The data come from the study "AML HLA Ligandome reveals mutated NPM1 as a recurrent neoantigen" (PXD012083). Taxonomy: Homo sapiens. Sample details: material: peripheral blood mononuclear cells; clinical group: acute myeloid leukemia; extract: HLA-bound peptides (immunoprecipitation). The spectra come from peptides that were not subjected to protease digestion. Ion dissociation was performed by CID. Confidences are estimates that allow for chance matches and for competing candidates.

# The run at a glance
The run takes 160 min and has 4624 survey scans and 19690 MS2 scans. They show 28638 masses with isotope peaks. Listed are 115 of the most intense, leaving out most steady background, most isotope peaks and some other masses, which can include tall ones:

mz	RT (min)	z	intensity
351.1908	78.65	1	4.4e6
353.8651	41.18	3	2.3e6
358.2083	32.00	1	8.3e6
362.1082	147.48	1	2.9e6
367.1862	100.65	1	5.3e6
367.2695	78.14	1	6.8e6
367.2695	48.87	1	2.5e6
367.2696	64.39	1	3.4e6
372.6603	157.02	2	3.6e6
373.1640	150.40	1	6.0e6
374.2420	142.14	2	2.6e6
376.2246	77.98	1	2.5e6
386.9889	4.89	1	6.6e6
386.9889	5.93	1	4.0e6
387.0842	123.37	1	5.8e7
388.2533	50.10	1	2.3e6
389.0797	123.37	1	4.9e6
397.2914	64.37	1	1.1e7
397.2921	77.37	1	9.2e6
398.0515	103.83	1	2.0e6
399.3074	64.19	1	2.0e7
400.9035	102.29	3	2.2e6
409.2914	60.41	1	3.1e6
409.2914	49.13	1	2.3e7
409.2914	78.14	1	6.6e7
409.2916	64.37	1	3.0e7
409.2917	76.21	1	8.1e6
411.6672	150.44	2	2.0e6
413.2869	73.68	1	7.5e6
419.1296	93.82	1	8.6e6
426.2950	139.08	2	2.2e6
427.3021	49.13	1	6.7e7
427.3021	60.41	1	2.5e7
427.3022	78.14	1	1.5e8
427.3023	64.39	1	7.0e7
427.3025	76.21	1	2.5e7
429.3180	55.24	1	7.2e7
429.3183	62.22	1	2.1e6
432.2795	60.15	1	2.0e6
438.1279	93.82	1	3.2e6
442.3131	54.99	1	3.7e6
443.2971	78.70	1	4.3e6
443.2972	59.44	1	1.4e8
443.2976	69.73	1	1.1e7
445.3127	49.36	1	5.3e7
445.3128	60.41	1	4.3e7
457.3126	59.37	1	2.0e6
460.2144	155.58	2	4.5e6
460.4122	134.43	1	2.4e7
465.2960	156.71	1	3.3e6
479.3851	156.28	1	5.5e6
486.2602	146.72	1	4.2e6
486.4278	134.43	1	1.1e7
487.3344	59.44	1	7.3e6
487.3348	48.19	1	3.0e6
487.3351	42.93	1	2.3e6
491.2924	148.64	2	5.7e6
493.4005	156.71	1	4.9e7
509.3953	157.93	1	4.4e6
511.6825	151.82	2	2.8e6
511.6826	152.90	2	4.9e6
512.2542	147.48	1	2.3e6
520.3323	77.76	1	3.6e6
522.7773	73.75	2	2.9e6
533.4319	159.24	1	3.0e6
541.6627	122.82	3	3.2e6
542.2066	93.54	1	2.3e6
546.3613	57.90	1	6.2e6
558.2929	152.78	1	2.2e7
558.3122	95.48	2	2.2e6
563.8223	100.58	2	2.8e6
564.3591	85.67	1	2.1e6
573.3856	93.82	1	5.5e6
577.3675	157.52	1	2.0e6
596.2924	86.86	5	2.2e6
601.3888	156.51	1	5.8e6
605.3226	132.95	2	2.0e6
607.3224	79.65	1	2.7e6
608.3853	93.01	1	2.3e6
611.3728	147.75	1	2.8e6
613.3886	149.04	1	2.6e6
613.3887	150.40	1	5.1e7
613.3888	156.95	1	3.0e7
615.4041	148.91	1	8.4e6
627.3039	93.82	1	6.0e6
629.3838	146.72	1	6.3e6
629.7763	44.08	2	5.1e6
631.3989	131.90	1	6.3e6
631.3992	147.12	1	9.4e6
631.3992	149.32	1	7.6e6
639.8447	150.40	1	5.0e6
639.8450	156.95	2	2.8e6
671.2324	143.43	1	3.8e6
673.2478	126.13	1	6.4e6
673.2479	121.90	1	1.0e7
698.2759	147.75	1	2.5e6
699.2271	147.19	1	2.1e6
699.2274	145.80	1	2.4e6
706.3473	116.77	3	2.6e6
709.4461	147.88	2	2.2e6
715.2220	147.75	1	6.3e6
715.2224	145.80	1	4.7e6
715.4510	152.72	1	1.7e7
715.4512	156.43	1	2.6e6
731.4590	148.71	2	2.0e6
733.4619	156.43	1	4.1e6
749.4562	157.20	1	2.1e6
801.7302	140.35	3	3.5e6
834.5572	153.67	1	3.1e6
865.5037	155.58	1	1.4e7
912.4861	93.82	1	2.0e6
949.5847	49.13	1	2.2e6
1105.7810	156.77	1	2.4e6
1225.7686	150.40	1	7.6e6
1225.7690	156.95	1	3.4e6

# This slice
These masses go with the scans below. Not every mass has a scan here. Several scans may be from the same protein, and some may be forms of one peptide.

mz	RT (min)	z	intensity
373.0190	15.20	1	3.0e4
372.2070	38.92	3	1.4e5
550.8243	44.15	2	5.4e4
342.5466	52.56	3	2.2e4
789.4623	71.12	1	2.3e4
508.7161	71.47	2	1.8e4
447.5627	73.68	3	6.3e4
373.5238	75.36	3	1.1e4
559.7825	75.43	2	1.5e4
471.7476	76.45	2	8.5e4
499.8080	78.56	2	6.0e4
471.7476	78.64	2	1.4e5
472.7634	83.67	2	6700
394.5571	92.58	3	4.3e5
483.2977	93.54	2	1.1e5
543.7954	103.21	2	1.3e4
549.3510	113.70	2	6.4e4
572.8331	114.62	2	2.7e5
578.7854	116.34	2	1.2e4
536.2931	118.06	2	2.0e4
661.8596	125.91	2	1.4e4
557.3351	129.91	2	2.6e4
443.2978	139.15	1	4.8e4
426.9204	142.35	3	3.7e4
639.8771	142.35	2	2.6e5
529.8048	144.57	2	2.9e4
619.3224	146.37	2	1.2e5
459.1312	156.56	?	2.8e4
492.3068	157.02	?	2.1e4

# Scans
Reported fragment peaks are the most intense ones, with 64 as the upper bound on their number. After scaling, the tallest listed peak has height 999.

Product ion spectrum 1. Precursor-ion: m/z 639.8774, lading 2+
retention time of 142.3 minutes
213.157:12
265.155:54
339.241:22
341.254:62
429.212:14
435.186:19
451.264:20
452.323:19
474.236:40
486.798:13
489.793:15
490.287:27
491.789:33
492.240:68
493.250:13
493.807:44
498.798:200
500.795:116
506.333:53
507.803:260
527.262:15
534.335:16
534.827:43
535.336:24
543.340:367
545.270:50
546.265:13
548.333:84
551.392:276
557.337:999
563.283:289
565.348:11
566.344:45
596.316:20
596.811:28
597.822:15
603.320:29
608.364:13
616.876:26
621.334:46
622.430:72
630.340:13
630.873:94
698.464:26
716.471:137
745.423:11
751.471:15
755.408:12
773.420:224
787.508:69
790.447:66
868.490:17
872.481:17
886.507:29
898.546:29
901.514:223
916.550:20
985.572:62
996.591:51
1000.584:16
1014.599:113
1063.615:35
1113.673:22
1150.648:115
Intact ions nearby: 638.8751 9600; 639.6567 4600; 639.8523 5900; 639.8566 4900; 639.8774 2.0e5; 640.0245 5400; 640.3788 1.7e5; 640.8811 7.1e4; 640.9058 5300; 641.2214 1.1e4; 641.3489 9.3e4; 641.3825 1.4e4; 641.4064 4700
Fragment ions:
  265.155 y2
  506.333 y4
  716.471 y6
  787.508 y7
  916.550 y8
  1063.615 y9
  1150.648 y10
  492.240 b4
  563.283 b5
  773.420 b7
  901.514 b8
  451.264 b8(2+)
  1014.599 b9
  507.803 b9(2+)
  1113.673 b10
  557.337 b10(2+)
  898.546 y8-18
  474.236 b4-18
  545.270 b5-18
  755.408 b7-18
  996.591 b9-18
  498.798 b9-18(2+)
  548.333 b10-18(2+)
  745.423 a7
  630.873 parent-18(2+)
  339.241 internal-PIK
  341.254 internal-KLV
  435.186 internal-SFEA
  452.323 internal-PIKL
  551.392 internal-PIKLV
Possible peptides:
  KSFEAPIKLVF	confident, 99%
From: Signal peptide peptidase (HM13, Q8TCT9)

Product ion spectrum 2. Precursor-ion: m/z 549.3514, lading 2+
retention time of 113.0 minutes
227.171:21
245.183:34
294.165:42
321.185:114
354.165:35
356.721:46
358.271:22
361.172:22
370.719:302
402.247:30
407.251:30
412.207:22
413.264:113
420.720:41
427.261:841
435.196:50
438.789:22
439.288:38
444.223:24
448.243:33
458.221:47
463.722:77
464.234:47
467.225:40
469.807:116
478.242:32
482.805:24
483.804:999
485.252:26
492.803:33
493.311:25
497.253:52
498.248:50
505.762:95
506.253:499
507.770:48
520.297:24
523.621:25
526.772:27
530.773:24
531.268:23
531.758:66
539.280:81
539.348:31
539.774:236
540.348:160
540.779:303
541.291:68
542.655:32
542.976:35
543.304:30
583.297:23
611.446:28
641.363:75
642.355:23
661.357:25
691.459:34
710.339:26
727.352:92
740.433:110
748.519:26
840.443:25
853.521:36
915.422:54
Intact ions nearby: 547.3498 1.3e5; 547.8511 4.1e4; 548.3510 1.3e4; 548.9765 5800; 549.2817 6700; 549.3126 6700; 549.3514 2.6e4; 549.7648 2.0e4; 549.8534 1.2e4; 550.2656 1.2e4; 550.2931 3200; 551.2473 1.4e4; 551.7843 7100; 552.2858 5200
Fragment ions:
  245.183 y2
  358.271 y3
  691.459 y6
  294.165 b2
  407.251 b3
  641.363 b5
  321.185 b5(2+)
  740.433 b6
  370.719 b6(2+)
  853.521 b7
  427.261 b7(2+)
  483.804 b8(2+)
  540.348 parent-18(2+)
Possible peptides:
  HRLPHVLLL	confident, 99%
From: Cleavage and polyadenylation specificity factor subunit 5 (NUDT21, O43809)

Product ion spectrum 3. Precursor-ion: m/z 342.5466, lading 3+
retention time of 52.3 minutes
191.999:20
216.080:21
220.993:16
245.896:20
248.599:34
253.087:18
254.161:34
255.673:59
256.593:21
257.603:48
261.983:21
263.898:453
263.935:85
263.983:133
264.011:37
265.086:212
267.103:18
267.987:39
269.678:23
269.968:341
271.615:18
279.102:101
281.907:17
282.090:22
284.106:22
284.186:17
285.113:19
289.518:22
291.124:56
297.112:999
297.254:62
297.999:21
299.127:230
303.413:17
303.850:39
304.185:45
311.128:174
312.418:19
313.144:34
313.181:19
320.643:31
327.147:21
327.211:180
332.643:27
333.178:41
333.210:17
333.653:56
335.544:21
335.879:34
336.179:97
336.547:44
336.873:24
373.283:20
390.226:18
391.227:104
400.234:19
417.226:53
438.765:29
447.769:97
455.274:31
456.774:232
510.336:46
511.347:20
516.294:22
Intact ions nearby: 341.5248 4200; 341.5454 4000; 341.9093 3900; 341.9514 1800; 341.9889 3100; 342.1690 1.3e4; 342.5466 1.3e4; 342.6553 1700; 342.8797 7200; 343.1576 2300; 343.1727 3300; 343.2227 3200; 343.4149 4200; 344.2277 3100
Fragment ions:
  373.283 y3
  510.336 y4
  255.673 y4(2+)
  254.161 b2
  417.226 b3
  516.294 b4
  391.227 b6(2+)
  447.769 b7(2+)
  438.765 b7-18(2+)
  336.547 parent-18(3+)
  336.873 parent-17(3+)
Possible peptides:
  RPYVHKIL	probable, 90%
From: Splicing factor 3B subunit 1 (SF3B1, O75533)

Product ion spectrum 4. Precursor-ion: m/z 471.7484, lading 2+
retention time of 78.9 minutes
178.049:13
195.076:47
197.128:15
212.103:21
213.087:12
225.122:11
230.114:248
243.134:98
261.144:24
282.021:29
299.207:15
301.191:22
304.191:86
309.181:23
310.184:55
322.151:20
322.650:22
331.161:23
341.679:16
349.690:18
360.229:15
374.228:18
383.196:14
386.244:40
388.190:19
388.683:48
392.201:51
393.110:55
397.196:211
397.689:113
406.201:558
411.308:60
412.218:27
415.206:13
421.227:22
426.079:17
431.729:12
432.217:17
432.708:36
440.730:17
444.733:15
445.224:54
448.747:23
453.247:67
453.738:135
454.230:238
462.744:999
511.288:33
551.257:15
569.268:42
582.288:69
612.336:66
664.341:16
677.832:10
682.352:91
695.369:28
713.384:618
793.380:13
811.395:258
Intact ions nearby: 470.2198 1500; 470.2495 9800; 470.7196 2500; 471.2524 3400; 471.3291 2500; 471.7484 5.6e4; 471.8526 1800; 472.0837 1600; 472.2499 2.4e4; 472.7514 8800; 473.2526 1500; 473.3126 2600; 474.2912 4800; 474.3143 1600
Fragment ions:
  261.144 y2
  374.228 y3
  511.288 y4
  612.336 y5
  713.384 y6
  421.227 y7(2+)
  230.114 b2
  331.161 b3
  569.268 b5
  682.352 b6
  341.679 b6(2+)
  811.395 b7
  406.201 b7(2+)
  243.134 y2-18
  695.369 y6-18
  412.218 y7-18(2+)
  212.103 b2-18
  213.087 b2-17
  551.257 b5-18
  664.341 b6-18
  793.380 b7-18
  397.196 b7-18(2+)
  397.689 b7-17(2+)
  462.744 parent-18(2+)
  453.247 internal-TTHL
Possible peptides:
  TQTTHLEL	confident, 99%
From: Platelet glycoprotein Ib alpha chain (GP1BA, P07359)

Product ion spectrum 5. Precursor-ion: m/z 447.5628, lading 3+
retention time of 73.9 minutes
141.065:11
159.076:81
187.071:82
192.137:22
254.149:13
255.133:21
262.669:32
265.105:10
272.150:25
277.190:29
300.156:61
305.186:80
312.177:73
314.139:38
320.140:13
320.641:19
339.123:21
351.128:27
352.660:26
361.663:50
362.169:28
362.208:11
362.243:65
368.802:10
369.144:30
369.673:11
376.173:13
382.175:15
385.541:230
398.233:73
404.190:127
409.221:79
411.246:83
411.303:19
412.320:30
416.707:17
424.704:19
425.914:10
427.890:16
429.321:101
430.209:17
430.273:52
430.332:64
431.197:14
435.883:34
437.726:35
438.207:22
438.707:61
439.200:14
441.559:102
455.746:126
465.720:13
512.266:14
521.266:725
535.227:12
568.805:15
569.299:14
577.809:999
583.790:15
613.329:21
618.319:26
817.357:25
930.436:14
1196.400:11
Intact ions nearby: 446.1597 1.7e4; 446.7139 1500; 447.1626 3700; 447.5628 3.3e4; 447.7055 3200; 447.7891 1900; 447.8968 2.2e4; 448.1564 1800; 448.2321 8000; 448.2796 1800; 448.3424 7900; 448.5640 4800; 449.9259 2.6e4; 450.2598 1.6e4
Fragment ions:
  312.177 y2
  411.246 y3
  262.669 y4(2+)
  398.233 y6(2+)
  455.746 y7(2+)
  521.266 y8(2+)
  577.809 y9(2+)
  385.541 y9(3+)
  613.329 y10(2+)
  409.221 y10(3+)
  187.071 b2
  300.156 b3
  431.197 b4
  817.357 b7
  930.436 b8
  465.720 b8(2+)
  583.790 b10(2+)
  512.266 y8-18(2+)
  568.805 y9-18(2+)
  569.299 y9-17(2+)
  159.076 a2
  441.559 parent-18(3+)
Possible peptides:
  DALMDRDLVHR	confident, 99%
From: Splicing factor 3B subunit 1 (SF3B1, O75533)

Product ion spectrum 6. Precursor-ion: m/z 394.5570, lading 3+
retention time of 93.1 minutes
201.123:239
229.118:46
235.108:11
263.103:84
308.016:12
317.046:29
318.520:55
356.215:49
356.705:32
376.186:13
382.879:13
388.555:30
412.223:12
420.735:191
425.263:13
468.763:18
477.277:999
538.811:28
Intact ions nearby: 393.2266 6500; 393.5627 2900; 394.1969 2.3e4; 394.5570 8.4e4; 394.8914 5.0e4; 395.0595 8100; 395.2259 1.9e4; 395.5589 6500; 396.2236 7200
Fragment ions:
  425.263 y3
  356.705 y5(2+)
  420.735 y6(2+)
  477.277 y7(2+)
  318.520 y7(3+)
  356.215 y8(3+)
  229.118 b2
  412.223 y6-17(2+)
  468.763 y7-17(2+)
  201.123 a2
  388.555 parent-18(3+)
Possible peptides:
  DIIQRMHLR	confident, 99%
From: Guanine nucleotide-binding protein G(s) subunit alpha isoforms short (GNAS, P63092)

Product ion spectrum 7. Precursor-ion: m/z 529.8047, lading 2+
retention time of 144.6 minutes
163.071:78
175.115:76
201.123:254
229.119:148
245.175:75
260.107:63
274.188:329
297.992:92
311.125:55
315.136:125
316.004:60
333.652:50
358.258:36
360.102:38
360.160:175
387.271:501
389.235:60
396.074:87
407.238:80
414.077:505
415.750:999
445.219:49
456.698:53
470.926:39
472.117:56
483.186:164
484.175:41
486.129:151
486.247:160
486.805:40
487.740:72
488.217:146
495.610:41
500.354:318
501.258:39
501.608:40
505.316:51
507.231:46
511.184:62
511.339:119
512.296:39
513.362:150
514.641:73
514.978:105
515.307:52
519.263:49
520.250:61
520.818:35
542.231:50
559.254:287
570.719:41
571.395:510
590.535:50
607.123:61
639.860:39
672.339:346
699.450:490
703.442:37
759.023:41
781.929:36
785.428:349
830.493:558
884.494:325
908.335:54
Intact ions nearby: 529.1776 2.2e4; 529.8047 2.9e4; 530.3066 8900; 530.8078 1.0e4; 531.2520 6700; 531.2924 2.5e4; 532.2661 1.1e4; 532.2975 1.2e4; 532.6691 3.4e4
Fragment ions:
  274.188 y2
  387.271 y3
  500.354 y4
  571.395 y5
  699.450 y6
  830.493 y7
  415.750 y7(2+)
  229.119 b2
  360.160 b3
  488.217 b4
  559.254 b5
  672.339 b6
  785.428 b7
  884.494 b8
  407.238 y7-17(2+)
  542.231 b5-17
  201.123 a2
  260.107 internal-MQ
Possible peptides:
  DIMQALLVR	confident, 99%
From: Telomeric repeat-binding factor 2 (TERF2, Q15554)

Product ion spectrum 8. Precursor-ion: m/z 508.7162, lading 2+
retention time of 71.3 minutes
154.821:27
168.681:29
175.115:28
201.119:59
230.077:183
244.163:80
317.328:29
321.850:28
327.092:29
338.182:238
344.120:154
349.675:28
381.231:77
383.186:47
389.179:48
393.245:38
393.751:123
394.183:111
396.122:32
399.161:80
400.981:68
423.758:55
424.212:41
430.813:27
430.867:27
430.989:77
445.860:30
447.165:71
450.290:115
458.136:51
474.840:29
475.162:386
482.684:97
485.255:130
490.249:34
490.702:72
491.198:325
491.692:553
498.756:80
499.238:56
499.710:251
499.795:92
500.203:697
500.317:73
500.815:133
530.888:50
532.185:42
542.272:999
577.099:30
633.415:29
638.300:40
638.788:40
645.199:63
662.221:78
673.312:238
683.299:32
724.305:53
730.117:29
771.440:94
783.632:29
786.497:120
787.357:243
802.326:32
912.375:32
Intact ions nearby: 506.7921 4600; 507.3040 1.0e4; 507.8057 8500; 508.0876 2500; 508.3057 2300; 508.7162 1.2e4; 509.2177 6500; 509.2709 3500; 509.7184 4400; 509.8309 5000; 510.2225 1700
Fragment ions:
  338.182 y2
  485.255 y3
  542.272 y4
  673.312 y5
  787.357 y6
  394.183 y6(2+)
  230.077 b2
  344.120 b3
  475.162 b4
  532.185 b5
  327.092 b3-17
  458.136 b4-17
  662.221 b6-17
  447.165 a4
  499.710 parent-18(2+)
  500.203 parent-17(2+)
Possible peptides:
  DNNMGFYR	confident, 99%
From: Transforming growth factor beta activator LRRC33 (NRROS, Q86YC3)

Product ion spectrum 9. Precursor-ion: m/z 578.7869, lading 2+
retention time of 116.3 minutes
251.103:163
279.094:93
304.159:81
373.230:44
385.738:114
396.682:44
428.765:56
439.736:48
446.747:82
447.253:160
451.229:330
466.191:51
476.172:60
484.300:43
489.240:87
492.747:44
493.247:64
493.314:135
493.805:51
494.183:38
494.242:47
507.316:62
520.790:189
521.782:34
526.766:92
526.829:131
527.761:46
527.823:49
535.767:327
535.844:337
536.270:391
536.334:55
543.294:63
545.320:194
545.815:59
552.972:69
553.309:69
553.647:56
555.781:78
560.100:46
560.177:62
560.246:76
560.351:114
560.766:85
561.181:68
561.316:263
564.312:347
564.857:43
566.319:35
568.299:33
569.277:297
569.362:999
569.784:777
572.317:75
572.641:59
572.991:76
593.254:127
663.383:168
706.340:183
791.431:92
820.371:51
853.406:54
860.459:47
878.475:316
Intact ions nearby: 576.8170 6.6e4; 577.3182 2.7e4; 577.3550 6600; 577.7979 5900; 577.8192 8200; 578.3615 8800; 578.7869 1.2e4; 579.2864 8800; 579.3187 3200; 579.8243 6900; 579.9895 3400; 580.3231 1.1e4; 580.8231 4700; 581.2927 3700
Fragment ions:
  304.159 y2
  451.229 y3
  564.312 y4
  663.383 y5
  791.431 y6
  878.475 y7
  439.736 y7(2+)
  279.094 b2
  494.183 b4
  593.254 b5
  706.340 b6
  853.406 b7
  860.459 y7-18
  476.172 b4-18
  251.103 a2
  466.191 a4
  569.784 parent-18(2+)
Possible peptides:
  DYSQVLFER	confident, 99%
From: Adenylate cyclase type 2 (ADCY2, Q08462)

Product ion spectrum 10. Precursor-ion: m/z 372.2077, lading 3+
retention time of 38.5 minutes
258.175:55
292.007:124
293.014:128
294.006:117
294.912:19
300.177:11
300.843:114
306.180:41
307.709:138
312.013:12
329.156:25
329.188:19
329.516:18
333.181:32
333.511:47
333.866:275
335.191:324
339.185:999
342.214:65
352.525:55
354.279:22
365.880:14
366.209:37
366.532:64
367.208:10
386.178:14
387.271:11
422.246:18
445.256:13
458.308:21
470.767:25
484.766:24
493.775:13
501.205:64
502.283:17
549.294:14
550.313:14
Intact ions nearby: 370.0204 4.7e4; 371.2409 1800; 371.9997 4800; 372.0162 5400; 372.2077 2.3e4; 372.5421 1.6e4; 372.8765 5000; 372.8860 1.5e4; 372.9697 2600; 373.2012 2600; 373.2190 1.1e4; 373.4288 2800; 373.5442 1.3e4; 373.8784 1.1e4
Fragment ions:
  387.271 y3
  458.308 y4
  307.709 y5(2+)
  422.246 y7(2+)
  333.866 y8(3+)
  386.178 b3
  501.205 b4
  329.156 b5(2+)
  366.532 parent-17(3+)
Possible peptides:
  DRNDRAIRV	probable, 90%
From: Exosome complex exonuclease RRP44 (DIS3, Q9Y2L1)

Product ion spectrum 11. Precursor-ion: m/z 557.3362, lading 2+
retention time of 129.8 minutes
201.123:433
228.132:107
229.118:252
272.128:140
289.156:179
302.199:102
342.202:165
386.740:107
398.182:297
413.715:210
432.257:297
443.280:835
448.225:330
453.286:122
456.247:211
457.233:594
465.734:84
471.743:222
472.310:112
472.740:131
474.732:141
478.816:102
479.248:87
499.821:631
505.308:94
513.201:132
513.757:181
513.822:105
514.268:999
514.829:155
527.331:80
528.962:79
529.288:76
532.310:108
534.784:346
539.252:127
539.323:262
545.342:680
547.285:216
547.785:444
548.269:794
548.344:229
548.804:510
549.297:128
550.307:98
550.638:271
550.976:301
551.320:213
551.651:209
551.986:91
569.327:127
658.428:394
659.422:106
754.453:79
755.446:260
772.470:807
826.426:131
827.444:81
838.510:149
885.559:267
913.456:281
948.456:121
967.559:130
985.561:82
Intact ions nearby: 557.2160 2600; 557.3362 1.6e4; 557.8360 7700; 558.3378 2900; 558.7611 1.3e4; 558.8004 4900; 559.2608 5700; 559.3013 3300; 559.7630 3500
Fragment ions:
  432.257 y3
  545.342 y4
  658.428 y5
  772.470 y6
  386.740 y6(2+)
  885.559 y7
  443.280 y7(2+)
  499.821 y8(2+)
  229.118 b2
  342.202 b3
  456.247 b4
  569.327 b5
  838.510 b7
  967.559 b8
  527.331 y4-18
  754.453 y6-18
  755.446 y6-17
  551.320 b5-18
  201.123 a2
Possible peptides:
  DLLNIIREK	confident, 99%
From: Telomeric repeat-binding factor 2 (TERF2, Q15554)

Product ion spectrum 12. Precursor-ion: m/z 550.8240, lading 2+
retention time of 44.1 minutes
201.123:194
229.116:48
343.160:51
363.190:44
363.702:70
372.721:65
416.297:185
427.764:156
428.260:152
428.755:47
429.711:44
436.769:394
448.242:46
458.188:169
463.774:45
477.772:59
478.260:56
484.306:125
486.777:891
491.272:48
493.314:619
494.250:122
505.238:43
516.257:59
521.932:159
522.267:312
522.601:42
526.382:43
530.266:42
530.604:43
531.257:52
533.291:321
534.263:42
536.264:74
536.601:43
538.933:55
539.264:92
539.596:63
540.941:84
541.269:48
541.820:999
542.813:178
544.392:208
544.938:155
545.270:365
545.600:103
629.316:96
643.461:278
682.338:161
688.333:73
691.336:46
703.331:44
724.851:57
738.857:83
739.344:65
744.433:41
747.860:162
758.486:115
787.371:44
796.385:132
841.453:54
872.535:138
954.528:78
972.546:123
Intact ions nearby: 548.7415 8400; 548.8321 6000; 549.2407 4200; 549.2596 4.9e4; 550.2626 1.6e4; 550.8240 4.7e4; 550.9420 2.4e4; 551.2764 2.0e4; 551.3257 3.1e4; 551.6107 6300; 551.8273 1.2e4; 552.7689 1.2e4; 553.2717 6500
Fragment ions:
  416.297 y3
  544.392 y4
  643.461 y5
  758.486 y6
  872.535 y7
  436.769 y7(2+)
  493.314 y8(2+)
  229.116 b2
  343.160 b3
  458.188 b4
  841.453 b7
  954.528 b8
  477.772 b8(2+)
  526.382 y4-18
  427.764 y7-18(2+)
  428.260 y7-17(2+)
  484.306 y8-18(2+)
  201.123 a2
  541.820 parent-18(2+)
Possible peptides:
  DINDVKRLK	confident, 99%
From: Inorganic pyrophosphatase (PPA1, Q15181)

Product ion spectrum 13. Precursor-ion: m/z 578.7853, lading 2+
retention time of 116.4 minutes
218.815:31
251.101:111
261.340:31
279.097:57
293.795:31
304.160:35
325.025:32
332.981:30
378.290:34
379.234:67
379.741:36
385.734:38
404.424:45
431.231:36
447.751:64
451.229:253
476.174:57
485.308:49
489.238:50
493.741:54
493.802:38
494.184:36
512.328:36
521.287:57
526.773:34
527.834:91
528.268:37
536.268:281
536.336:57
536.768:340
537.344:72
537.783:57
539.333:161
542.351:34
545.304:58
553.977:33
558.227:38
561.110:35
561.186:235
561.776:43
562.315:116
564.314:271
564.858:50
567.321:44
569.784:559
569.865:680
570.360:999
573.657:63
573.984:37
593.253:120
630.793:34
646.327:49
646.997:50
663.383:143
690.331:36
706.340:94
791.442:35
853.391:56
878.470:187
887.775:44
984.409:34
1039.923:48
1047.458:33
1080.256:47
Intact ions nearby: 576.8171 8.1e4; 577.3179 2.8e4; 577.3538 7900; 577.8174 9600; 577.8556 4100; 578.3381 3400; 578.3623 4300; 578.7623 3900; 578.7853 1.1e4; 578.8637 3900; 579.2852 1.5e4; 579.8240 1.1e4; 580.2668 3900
The same precursor as scan 9 and at about the same time. Recurring here: scan 9's b5, b6, y2, y3, y4, y5, y6 and y7.
Fragment ions:
  304.160 y2
  451.229 y3
  564.314 y4
  663.383 y5
  791.442 y6
  878.470 y7
  279.097 b2
  494.184 b4
  593.253 b5
  706.340 b6
  431.231 y7-17(2+)
  476.174 b4-18
  251.101 a2
  569.784 parent-18(2+)
Possible peptides:
  DYSQVLFER	confident, 99%
From: Adenylate cyclase type 2 (ADCY2, Q08462)

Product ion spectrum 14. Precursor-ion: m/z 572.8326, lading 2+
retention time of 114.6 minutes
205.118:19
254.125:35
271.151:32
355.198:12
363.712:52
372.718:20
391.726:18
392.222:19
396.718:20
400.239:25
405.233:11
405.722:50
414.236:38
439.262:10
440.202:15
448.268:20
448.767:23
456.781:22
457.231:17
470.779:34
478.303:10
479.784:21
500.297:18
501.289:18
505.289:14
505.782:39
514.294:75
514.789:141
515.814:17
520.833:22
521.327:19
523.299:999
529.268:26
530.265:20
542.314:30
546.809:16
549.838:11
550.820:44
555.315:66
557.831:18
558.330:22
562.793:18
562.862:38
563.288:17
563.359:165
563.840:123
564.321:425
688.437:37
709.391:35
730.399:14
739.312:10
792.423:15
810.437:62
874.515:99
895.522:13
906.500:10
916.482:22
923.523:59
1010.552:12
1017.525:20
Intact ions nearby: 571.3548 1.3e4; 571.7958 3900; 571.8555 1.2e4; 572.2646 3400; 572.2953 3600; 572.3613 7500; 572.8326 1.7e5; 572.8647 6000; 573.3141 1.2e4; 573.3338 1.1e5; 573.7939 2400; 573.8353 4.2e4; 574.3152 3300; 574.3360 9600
Fragment ions:
  205.118 y2
  688.437 y6
  874.515 y7
  515.814 y8(2+)
  271.151 b2
  457.231 b3
  363.712 b5(2+)
  414.236 b6(2+)
  470.779 b7(2+)
  514.294 b8(2+)
  558.330 y5-17
  254.125 b2-17
  440.202 b3-17
  709.391 b5-17
  355.198 b5-17(2+)
  810.437 b6-17
  405.233 b6-18(2+)
  405.722 b6-17(2+)
  923.523 b7-17
  1010.552 b8-17
  505.289 b8-18(2+)
  505.782 b8-17(2+)
  564.321 parent-17(2+)
Possible peptides:
  NRWLRTISV	confident, 99%
From: Guanine nucleotide-binding protein G(s) subunit alpha isoforms short (GNAS, P63092)

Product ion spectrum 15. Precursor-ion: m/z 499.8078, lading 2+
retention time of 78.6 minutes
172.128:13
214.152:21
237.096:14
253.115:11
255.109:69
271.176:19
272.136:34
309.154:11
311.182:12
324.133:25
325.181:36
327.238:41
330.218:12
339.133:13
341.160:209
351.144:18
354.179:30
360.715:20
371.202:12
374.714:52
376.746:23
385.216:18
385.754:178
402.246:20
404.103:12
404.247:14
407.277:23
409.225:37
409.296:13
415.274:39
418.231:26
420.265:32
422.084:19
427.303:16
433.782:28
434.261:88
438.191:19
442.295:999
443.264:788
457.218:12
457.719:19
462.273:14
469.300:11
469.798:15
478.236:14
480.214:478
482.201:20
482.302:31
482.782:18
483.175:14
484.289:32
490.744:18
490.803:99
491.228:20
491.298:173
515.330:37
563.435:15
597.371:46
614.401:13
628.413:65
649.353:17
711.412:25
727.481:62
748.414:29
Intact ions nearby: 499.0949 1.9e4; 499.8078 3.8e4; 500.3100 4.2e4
Fragment ions:
  402.246 y3
  515.330 y4
  628.413 y5
  727.481 y6
  442.295 y7(2+)
  272.136 b2
  371.202 b3
  484.289 b4
  597.371 b5
  711.412 b6
  434.261 b7(2+)
  271.176 y2-17
  385.216 y3-17
  433.782 y7-17(2+)
  255.109 b2-17
  354.179 b3-17
  490.803 parent-18(2+)
  491.298 parent-17(2+)
Possible peptides:
  DRVLINRI	likely, 80%
  DRVIINRL	unlikely, 20%
Leucine and isoleucine cannot be told apart here.
From: Chromodomain-helicase-DNA-binding protein 8 (CHD8, Q9HCK8) (or a close relative)

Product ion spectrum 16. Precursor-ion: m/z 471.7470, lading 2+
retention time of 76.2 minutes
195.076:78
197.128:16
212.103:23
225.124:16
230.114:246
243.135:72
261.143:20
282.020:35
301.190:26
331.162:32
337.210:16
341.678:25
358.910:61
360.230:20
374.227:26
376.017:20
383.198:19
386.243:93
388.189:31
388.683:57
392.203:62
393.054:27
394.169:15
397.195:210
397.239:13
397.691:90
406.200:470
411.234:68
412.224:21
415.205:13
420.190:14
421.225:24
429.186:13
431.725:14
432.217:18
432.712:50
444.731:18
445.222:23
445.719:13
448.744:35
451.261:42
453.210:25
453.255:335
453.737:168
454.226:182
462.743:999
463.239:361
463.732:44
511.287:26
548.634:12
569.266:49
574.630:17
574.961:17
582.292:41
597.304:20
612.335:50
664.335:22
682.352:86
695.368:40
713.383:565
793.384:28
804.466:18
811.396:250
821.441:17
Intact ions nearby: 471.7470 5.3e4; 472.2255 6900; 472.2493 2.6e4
The same precursor as scan 4, but 3 min earlier. Recurring here: scan 4's b7, b7(2+), y2, y3, y4, y5, y6 and y7(2+).
Fragment ions:
  261.143 y2
  374.227 y3
  511.287 y4
  612.335 y5
  713.383 y6
  421.225 y7(2+)
  230.114 b2
  331.162 b3
  569.266 b5
  682.352 b6
  341.678 b6(2+)
  811.396 b7
  406.200 b7(2+)
  243.135 y2-18
  695.368 y6-18
  412.224 y7-18(2+)
  212.103 b2-18
  664.335 b6-18
  793.384 b7-18
  397.195 b7-18(2+)
  397.691 b7-17(2+)
  462.743 parent-18(2+)
  463.239 parent-17(2+)
Possible peptides:
  TQTTHLEL	confident, 99%
From: Platelet glycoprotein Ib alpha chain (GP1BA, P07359)

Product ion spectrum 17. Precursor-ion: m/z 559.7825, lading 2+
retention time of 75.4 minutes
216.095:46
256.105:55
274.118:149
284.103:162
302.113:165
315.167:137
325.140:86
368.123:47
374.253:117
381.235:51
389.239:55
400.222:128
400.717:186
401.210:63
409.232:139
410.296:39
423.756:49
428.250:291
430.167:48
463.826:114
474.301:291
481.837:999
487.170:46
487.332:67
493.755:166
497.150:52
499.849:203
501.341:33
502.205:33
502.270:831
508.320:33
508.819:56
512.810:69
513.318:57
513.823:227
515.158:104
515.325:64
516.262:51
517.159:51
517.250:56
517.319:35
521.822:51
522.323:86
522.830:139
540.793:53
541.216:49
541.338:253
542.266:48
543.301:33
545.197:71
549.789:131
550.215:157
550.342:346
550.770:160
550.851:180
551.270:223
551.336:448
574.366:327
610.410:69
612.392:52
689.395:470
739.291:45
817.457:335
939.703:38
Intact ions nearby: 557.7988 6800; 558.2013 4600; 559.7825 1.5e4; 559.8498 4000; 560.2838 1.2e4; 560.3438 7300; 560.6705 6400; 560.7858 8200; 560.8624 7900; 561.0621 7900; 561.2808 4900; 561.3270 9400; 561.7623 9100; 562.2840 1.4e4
Fragment ions:
  374.253 y3
  487.332 y4
  574.366 y5
  689.395 y6
  817.457 y7
  409.232 y7(2+)
  502.270 y8(2+)
  302.113 b2
  430.167 b3
  545.197 b4
  400.222 y7-18(2+)
  400.717 y7-17(2+)
  493.755 y8-17(2+)
  284.103 b2-18
  274.118 a2
  550.770 parent-18(2+)
  551.270 parent-17(2+)
Possible peptides:
  DWQDSLAKR	confident, 99%
From: AT-rich interactive domain-containing protein 1A (ARID1A, O14497)

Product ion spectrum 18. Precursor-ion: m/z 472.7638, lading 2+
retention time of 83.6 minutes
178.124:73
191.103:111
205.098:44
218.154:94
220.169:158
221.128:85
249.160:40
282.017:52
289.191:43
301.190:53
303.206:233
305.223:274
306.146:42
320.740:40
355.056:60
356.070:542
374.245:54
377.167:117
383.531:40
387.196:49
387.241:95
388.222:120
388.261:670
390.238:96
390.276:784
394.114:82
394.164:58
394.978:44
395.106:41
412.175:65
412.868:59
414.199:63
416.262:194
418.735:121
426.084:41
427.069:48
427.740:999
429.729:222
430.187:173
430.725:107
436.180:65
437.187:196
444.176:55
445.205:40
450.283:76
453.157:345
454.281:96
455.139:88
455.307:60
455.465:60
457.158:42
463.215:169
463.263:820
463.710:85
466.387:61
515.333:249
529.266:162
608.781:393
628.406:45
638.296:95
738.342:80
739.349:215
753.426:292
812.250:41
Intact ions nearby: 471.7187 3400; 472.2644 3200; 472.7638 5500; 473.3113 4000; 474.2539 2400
Fragment ions: none
Possible peptides: no peptide assigned

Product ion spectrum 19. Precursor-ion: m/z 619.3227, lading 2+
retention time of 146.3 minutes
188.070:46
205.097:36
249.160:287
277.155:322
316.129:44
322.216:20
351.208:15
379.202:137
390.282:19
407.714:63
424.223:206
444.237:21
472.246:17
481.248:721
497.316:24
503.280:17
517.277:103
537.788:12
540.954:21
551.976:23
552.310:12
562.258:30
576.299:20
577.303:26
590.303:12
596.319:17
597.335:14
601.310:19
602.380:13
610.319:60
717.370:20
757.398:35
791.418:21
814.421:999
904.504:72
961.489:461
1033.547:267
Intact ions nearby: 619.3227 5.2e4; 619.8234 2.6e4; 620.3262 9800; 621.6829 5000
Fragment ions:
  205.097 y1
  717.370 y5
  814.421 y6
  407.714 y6(2+)
  961.489 y7
  481.248 y7(2+)
  537.788 y8(2+)
  277.155 b2
  424.223 b3
  791.418 b6
  904.504 b7
  1033.547 b8
  517.277 b8(2+)
  316.129 y2-18
  472.246 y7-18(2+)
  249.160 a2
  610.319 parent-18(2+)
Possible peptides:
  YLFPNRLEW	confident, 99%
From: Beta-adrenergic receptor kinase 1 (GRK2, P25098) (or a close relative)

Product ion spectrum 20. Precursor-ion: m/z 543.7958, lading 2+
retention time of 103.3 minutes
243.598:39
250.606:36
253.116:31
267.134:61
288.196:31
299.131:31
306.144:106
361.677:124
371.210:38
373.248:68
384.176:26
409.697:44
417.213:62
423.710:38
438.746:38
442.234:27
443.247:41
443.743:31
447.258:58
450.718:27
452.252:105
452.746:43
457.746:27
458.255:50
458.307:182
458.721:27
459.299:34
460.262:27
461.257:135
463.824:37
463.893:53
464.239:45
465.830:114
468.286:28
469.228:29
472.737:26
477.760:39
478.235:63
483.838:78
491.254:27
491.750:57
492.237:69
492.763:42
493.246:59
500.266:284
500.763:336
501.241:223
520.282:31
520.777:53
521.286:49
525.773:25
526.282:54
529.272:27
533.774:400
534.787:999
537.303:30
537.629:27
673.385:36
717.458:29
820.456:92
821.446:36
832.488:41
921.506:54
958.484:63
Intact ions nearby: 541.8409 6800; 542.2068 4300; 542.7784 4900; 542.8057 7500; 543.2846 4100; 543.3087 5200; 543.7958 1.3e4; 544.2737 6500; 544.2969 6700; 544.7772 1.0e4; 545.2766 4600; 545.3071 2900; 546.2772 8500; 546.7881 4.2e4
Fragment ions:
  267.134 y2
  958.484 y8
  673.385 b6
  820.456 b7
  921.506 b8
  461.257 b8(2+)
  452.252 b8-18(2+)
  452.746 b8-17(2+)
  534.787 parent-18(2+)
Possible peptides:
  KTKSVEFTF	probable, 95%
From: Leukocyte surface antigen CD47 (CD47, Q08722)

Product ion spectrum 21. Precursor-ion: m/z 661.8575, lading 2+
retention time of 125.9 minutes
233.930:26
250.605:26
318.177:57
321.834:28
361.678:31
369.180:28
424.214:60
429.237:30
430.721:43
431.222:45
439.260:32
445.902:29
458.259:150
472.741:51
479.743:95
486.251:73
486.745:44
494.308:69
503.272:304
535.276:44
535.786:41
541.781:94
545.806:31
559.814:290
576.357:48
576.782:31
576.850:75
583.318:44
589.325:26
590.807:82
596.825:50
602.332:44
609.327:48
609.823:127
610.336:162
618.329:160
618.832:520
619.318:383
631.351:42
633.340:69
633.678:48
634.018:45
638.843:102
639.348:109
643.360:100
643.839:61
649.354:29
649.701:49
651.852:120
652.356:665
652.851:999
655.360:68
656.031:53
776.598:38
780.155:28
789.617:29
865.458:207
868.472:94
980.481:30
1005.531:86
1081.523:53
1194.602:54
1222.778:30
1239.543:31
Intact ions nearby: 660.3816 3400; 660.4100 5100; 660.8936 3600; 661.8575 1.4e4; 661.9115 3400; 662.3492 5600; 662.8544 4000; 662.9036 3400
Fragment ions:
  318.177 y2
  865.458 y7
  980.481 y8
  1081.523 y9
  1194.602 y10
  458.259 b4
  868.472 b8
  1005.531 b9
  503.272 b9(2+)
  559.814 b10(2+)
  652.851 parent-18(2+)
Possible peptides:
  KITDPDVVHIW	confident, 99%
From: Plexin-C1 (PLXNC1, O60486)

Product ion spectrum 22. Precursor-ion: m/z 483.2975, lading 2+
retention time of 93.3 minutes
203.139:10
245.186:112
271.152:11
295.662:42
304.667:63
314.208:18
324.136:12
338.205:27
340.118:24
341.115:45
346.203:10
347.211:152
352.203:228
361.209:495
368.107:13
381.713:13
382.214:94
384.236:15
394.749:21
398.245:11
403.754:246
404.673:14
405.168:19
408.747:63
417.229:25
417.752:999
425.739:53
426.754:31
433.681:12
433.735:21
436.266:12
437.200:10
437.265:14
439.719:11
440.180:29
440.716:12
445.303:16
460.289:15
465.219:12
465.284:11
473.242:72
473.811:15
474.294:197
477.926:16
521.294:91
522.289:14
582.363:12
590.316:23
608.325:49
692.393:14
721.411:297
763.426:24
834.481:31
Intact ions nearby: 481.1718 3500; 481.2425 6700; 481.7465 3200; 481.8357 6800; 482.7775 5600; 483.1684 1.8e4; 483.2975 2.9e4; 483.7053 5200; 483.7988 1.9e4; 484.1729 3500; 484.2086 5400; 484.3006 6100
Fragment ions:
  245.186 y2
  445.303 y4
  582.363 y5
  271.152 b2
  384.236 b3
  521.294 b4
  608.325 b5
  304.667 b5(2+)
  721.411 b6
  361.209 b6(2+)
  417.752 b7(2+)
  590.316 b5-18
  295.662 b5-18(2+)
  352.203 b6-18(2+)
  408.747 b7-18(2+)
  474.294 parent-18(2+)
  314.208 internal-SII
Possible peptides:
  NRLHSIIL	confident, 99%
From: High mobility group protein 20A (HMG20A, Q9NP66)

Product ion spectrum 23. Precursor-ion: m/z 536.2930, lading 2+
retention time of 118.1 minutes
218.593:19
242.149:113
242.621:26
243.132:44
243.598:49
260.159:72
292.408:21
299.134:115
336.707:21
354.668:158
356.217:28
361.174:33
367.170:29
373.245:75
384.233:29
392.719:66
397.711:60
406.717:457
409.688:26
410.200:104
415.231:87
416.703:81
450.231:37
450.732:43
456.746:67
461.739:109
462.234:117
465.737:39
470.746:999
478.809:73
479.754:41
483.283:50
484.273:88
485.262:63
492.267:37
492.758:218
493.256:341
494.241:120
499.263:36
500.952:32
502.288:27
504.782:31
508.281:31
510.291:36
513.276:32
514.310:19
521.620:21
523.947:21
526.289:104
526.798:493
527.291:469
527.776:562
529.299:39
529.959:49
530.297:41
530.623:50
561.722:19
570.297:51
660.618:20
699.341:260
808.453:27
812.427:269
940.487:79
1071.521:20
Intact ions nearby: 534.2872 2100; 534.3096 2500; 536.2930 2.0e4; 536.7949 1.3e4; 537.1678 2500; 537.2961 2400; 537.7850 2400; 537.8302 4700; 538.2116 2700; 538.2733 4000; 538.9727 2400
Fragment ions:
  260.159 y2
  373.245 y3
  502.288 y4
  384.233 b3
  499.263 b4
  570.297 b5
  699.341 b6
  812.427 b7
  406.717 b7(2+)
  940.487 b8
  470.746 b8(2+)
  242.149 y2-18
  243.132 y2-17
  356.217 y3-17
  484.273 y4-18
  485.262 y4-17
  397.711 b7-18(2+)
  461.739 b8-18(2+)
  462.234 b8-17(2+)
  527.291 parent-18(2+)
  527.776 parent-17(2+)
Possible peptides:
  NRLDAELQL	confident, 99%
From: Coiled-coil alpha-helical rod protein 1 (CCHCR1, Q8TD31)

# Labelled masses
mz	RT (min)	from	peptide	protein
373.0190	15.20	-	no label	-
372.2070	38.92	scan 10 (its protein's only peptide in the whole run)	DRNDRAIRV	DIS3 (rests on one peptide)
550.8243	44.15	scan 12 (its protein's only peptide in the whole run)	DINDVKRLK	PPA1 (rests on one peptide)
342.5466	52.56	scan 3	RPYVHKIL	SF3B1
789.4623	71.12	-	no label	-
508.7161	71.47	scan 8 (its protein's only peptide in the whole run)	DNNMGFYR	NRROS (rests on one peptide)
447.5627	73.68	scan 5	DALMDRDLVHR	SF3B1
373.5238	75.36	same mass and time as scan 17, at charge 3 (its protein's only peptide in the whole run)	DWQDSLAKR	ARID1A (rests on one peptide)
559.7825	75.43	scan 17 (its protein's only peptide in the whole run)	DWQDSLAKR	ARID1A (rests on one peptide)
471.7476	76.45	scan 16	TQTTHLEL	GP1BA
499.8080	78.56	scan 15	DRVLINRI (I or L uncertain)	CHD8 (or a close relative)
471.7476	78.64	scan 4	TQTTHLEL	GP1BA
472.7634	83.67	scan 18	no label	-
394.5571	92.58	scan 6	DIIQRMHLR	GNAS
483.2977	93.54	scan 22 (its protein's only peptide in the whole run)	NRLHSIIL	HMG20A (rests on one peptide)
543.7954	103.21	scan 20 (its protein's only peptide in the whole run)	KTKSVEFTF	CD47 (rests on one peptide)
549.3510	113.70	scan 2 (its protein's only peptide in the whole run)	HRLPHVLLL	NUDT21 (rests on one peptide)
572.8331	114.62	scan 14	NRWLRTISV	GNAS
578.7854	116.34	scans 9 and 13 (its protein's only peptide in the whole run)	DYSQVLFER	ADCY2 (rests on one peptide)
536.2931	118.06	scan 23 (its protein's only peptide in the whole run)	NRLDAELQL	CCHCR1 (rests on one peptide)
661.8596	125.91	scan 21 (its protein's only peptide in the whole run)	KITDPDVVHIW	PLXNC1 (rests on one peptide)
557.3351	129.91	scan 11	DLLNIIREK	TERF2
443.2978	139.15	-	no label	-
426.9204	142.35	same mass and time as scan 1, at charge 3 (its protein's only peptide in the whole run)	KSFEAPIKLVF	HM13 (rests on one peptide)
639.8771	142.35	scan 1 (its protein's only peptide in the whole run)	KSFEAPIKLVF	HM13 (rests on one peptide)
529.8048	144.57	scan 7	DIMQALLVR	TERF2
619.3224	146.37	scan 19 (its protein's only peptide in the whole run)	YLFPNRLEW	GRK2 (or a close relative) (rests on one peptide)
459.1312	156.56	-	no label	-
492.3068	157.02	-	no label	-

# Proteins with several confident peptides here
- Scans 3 and 5: 2 peptides of Splicing factor 3B subunit 1 (SF3B1, O75533). These scans cover residues 568-575 and 1175-1185 of its 1304 residues.
- Scans 6 and 14: 2 peptides of Guanine nucleotide-binding protein G(s) subunit alpha isoforms short (GNAS, P63092). These scans cover residues 279-287 and 381-389 of its 394 residues.
- Scans 7 and 11: 2 peptides of Telomeric repeat-binding factor 2 (TERF2, Q15554). These scans cover residues 123-131 and 236-244 of its 542 residues.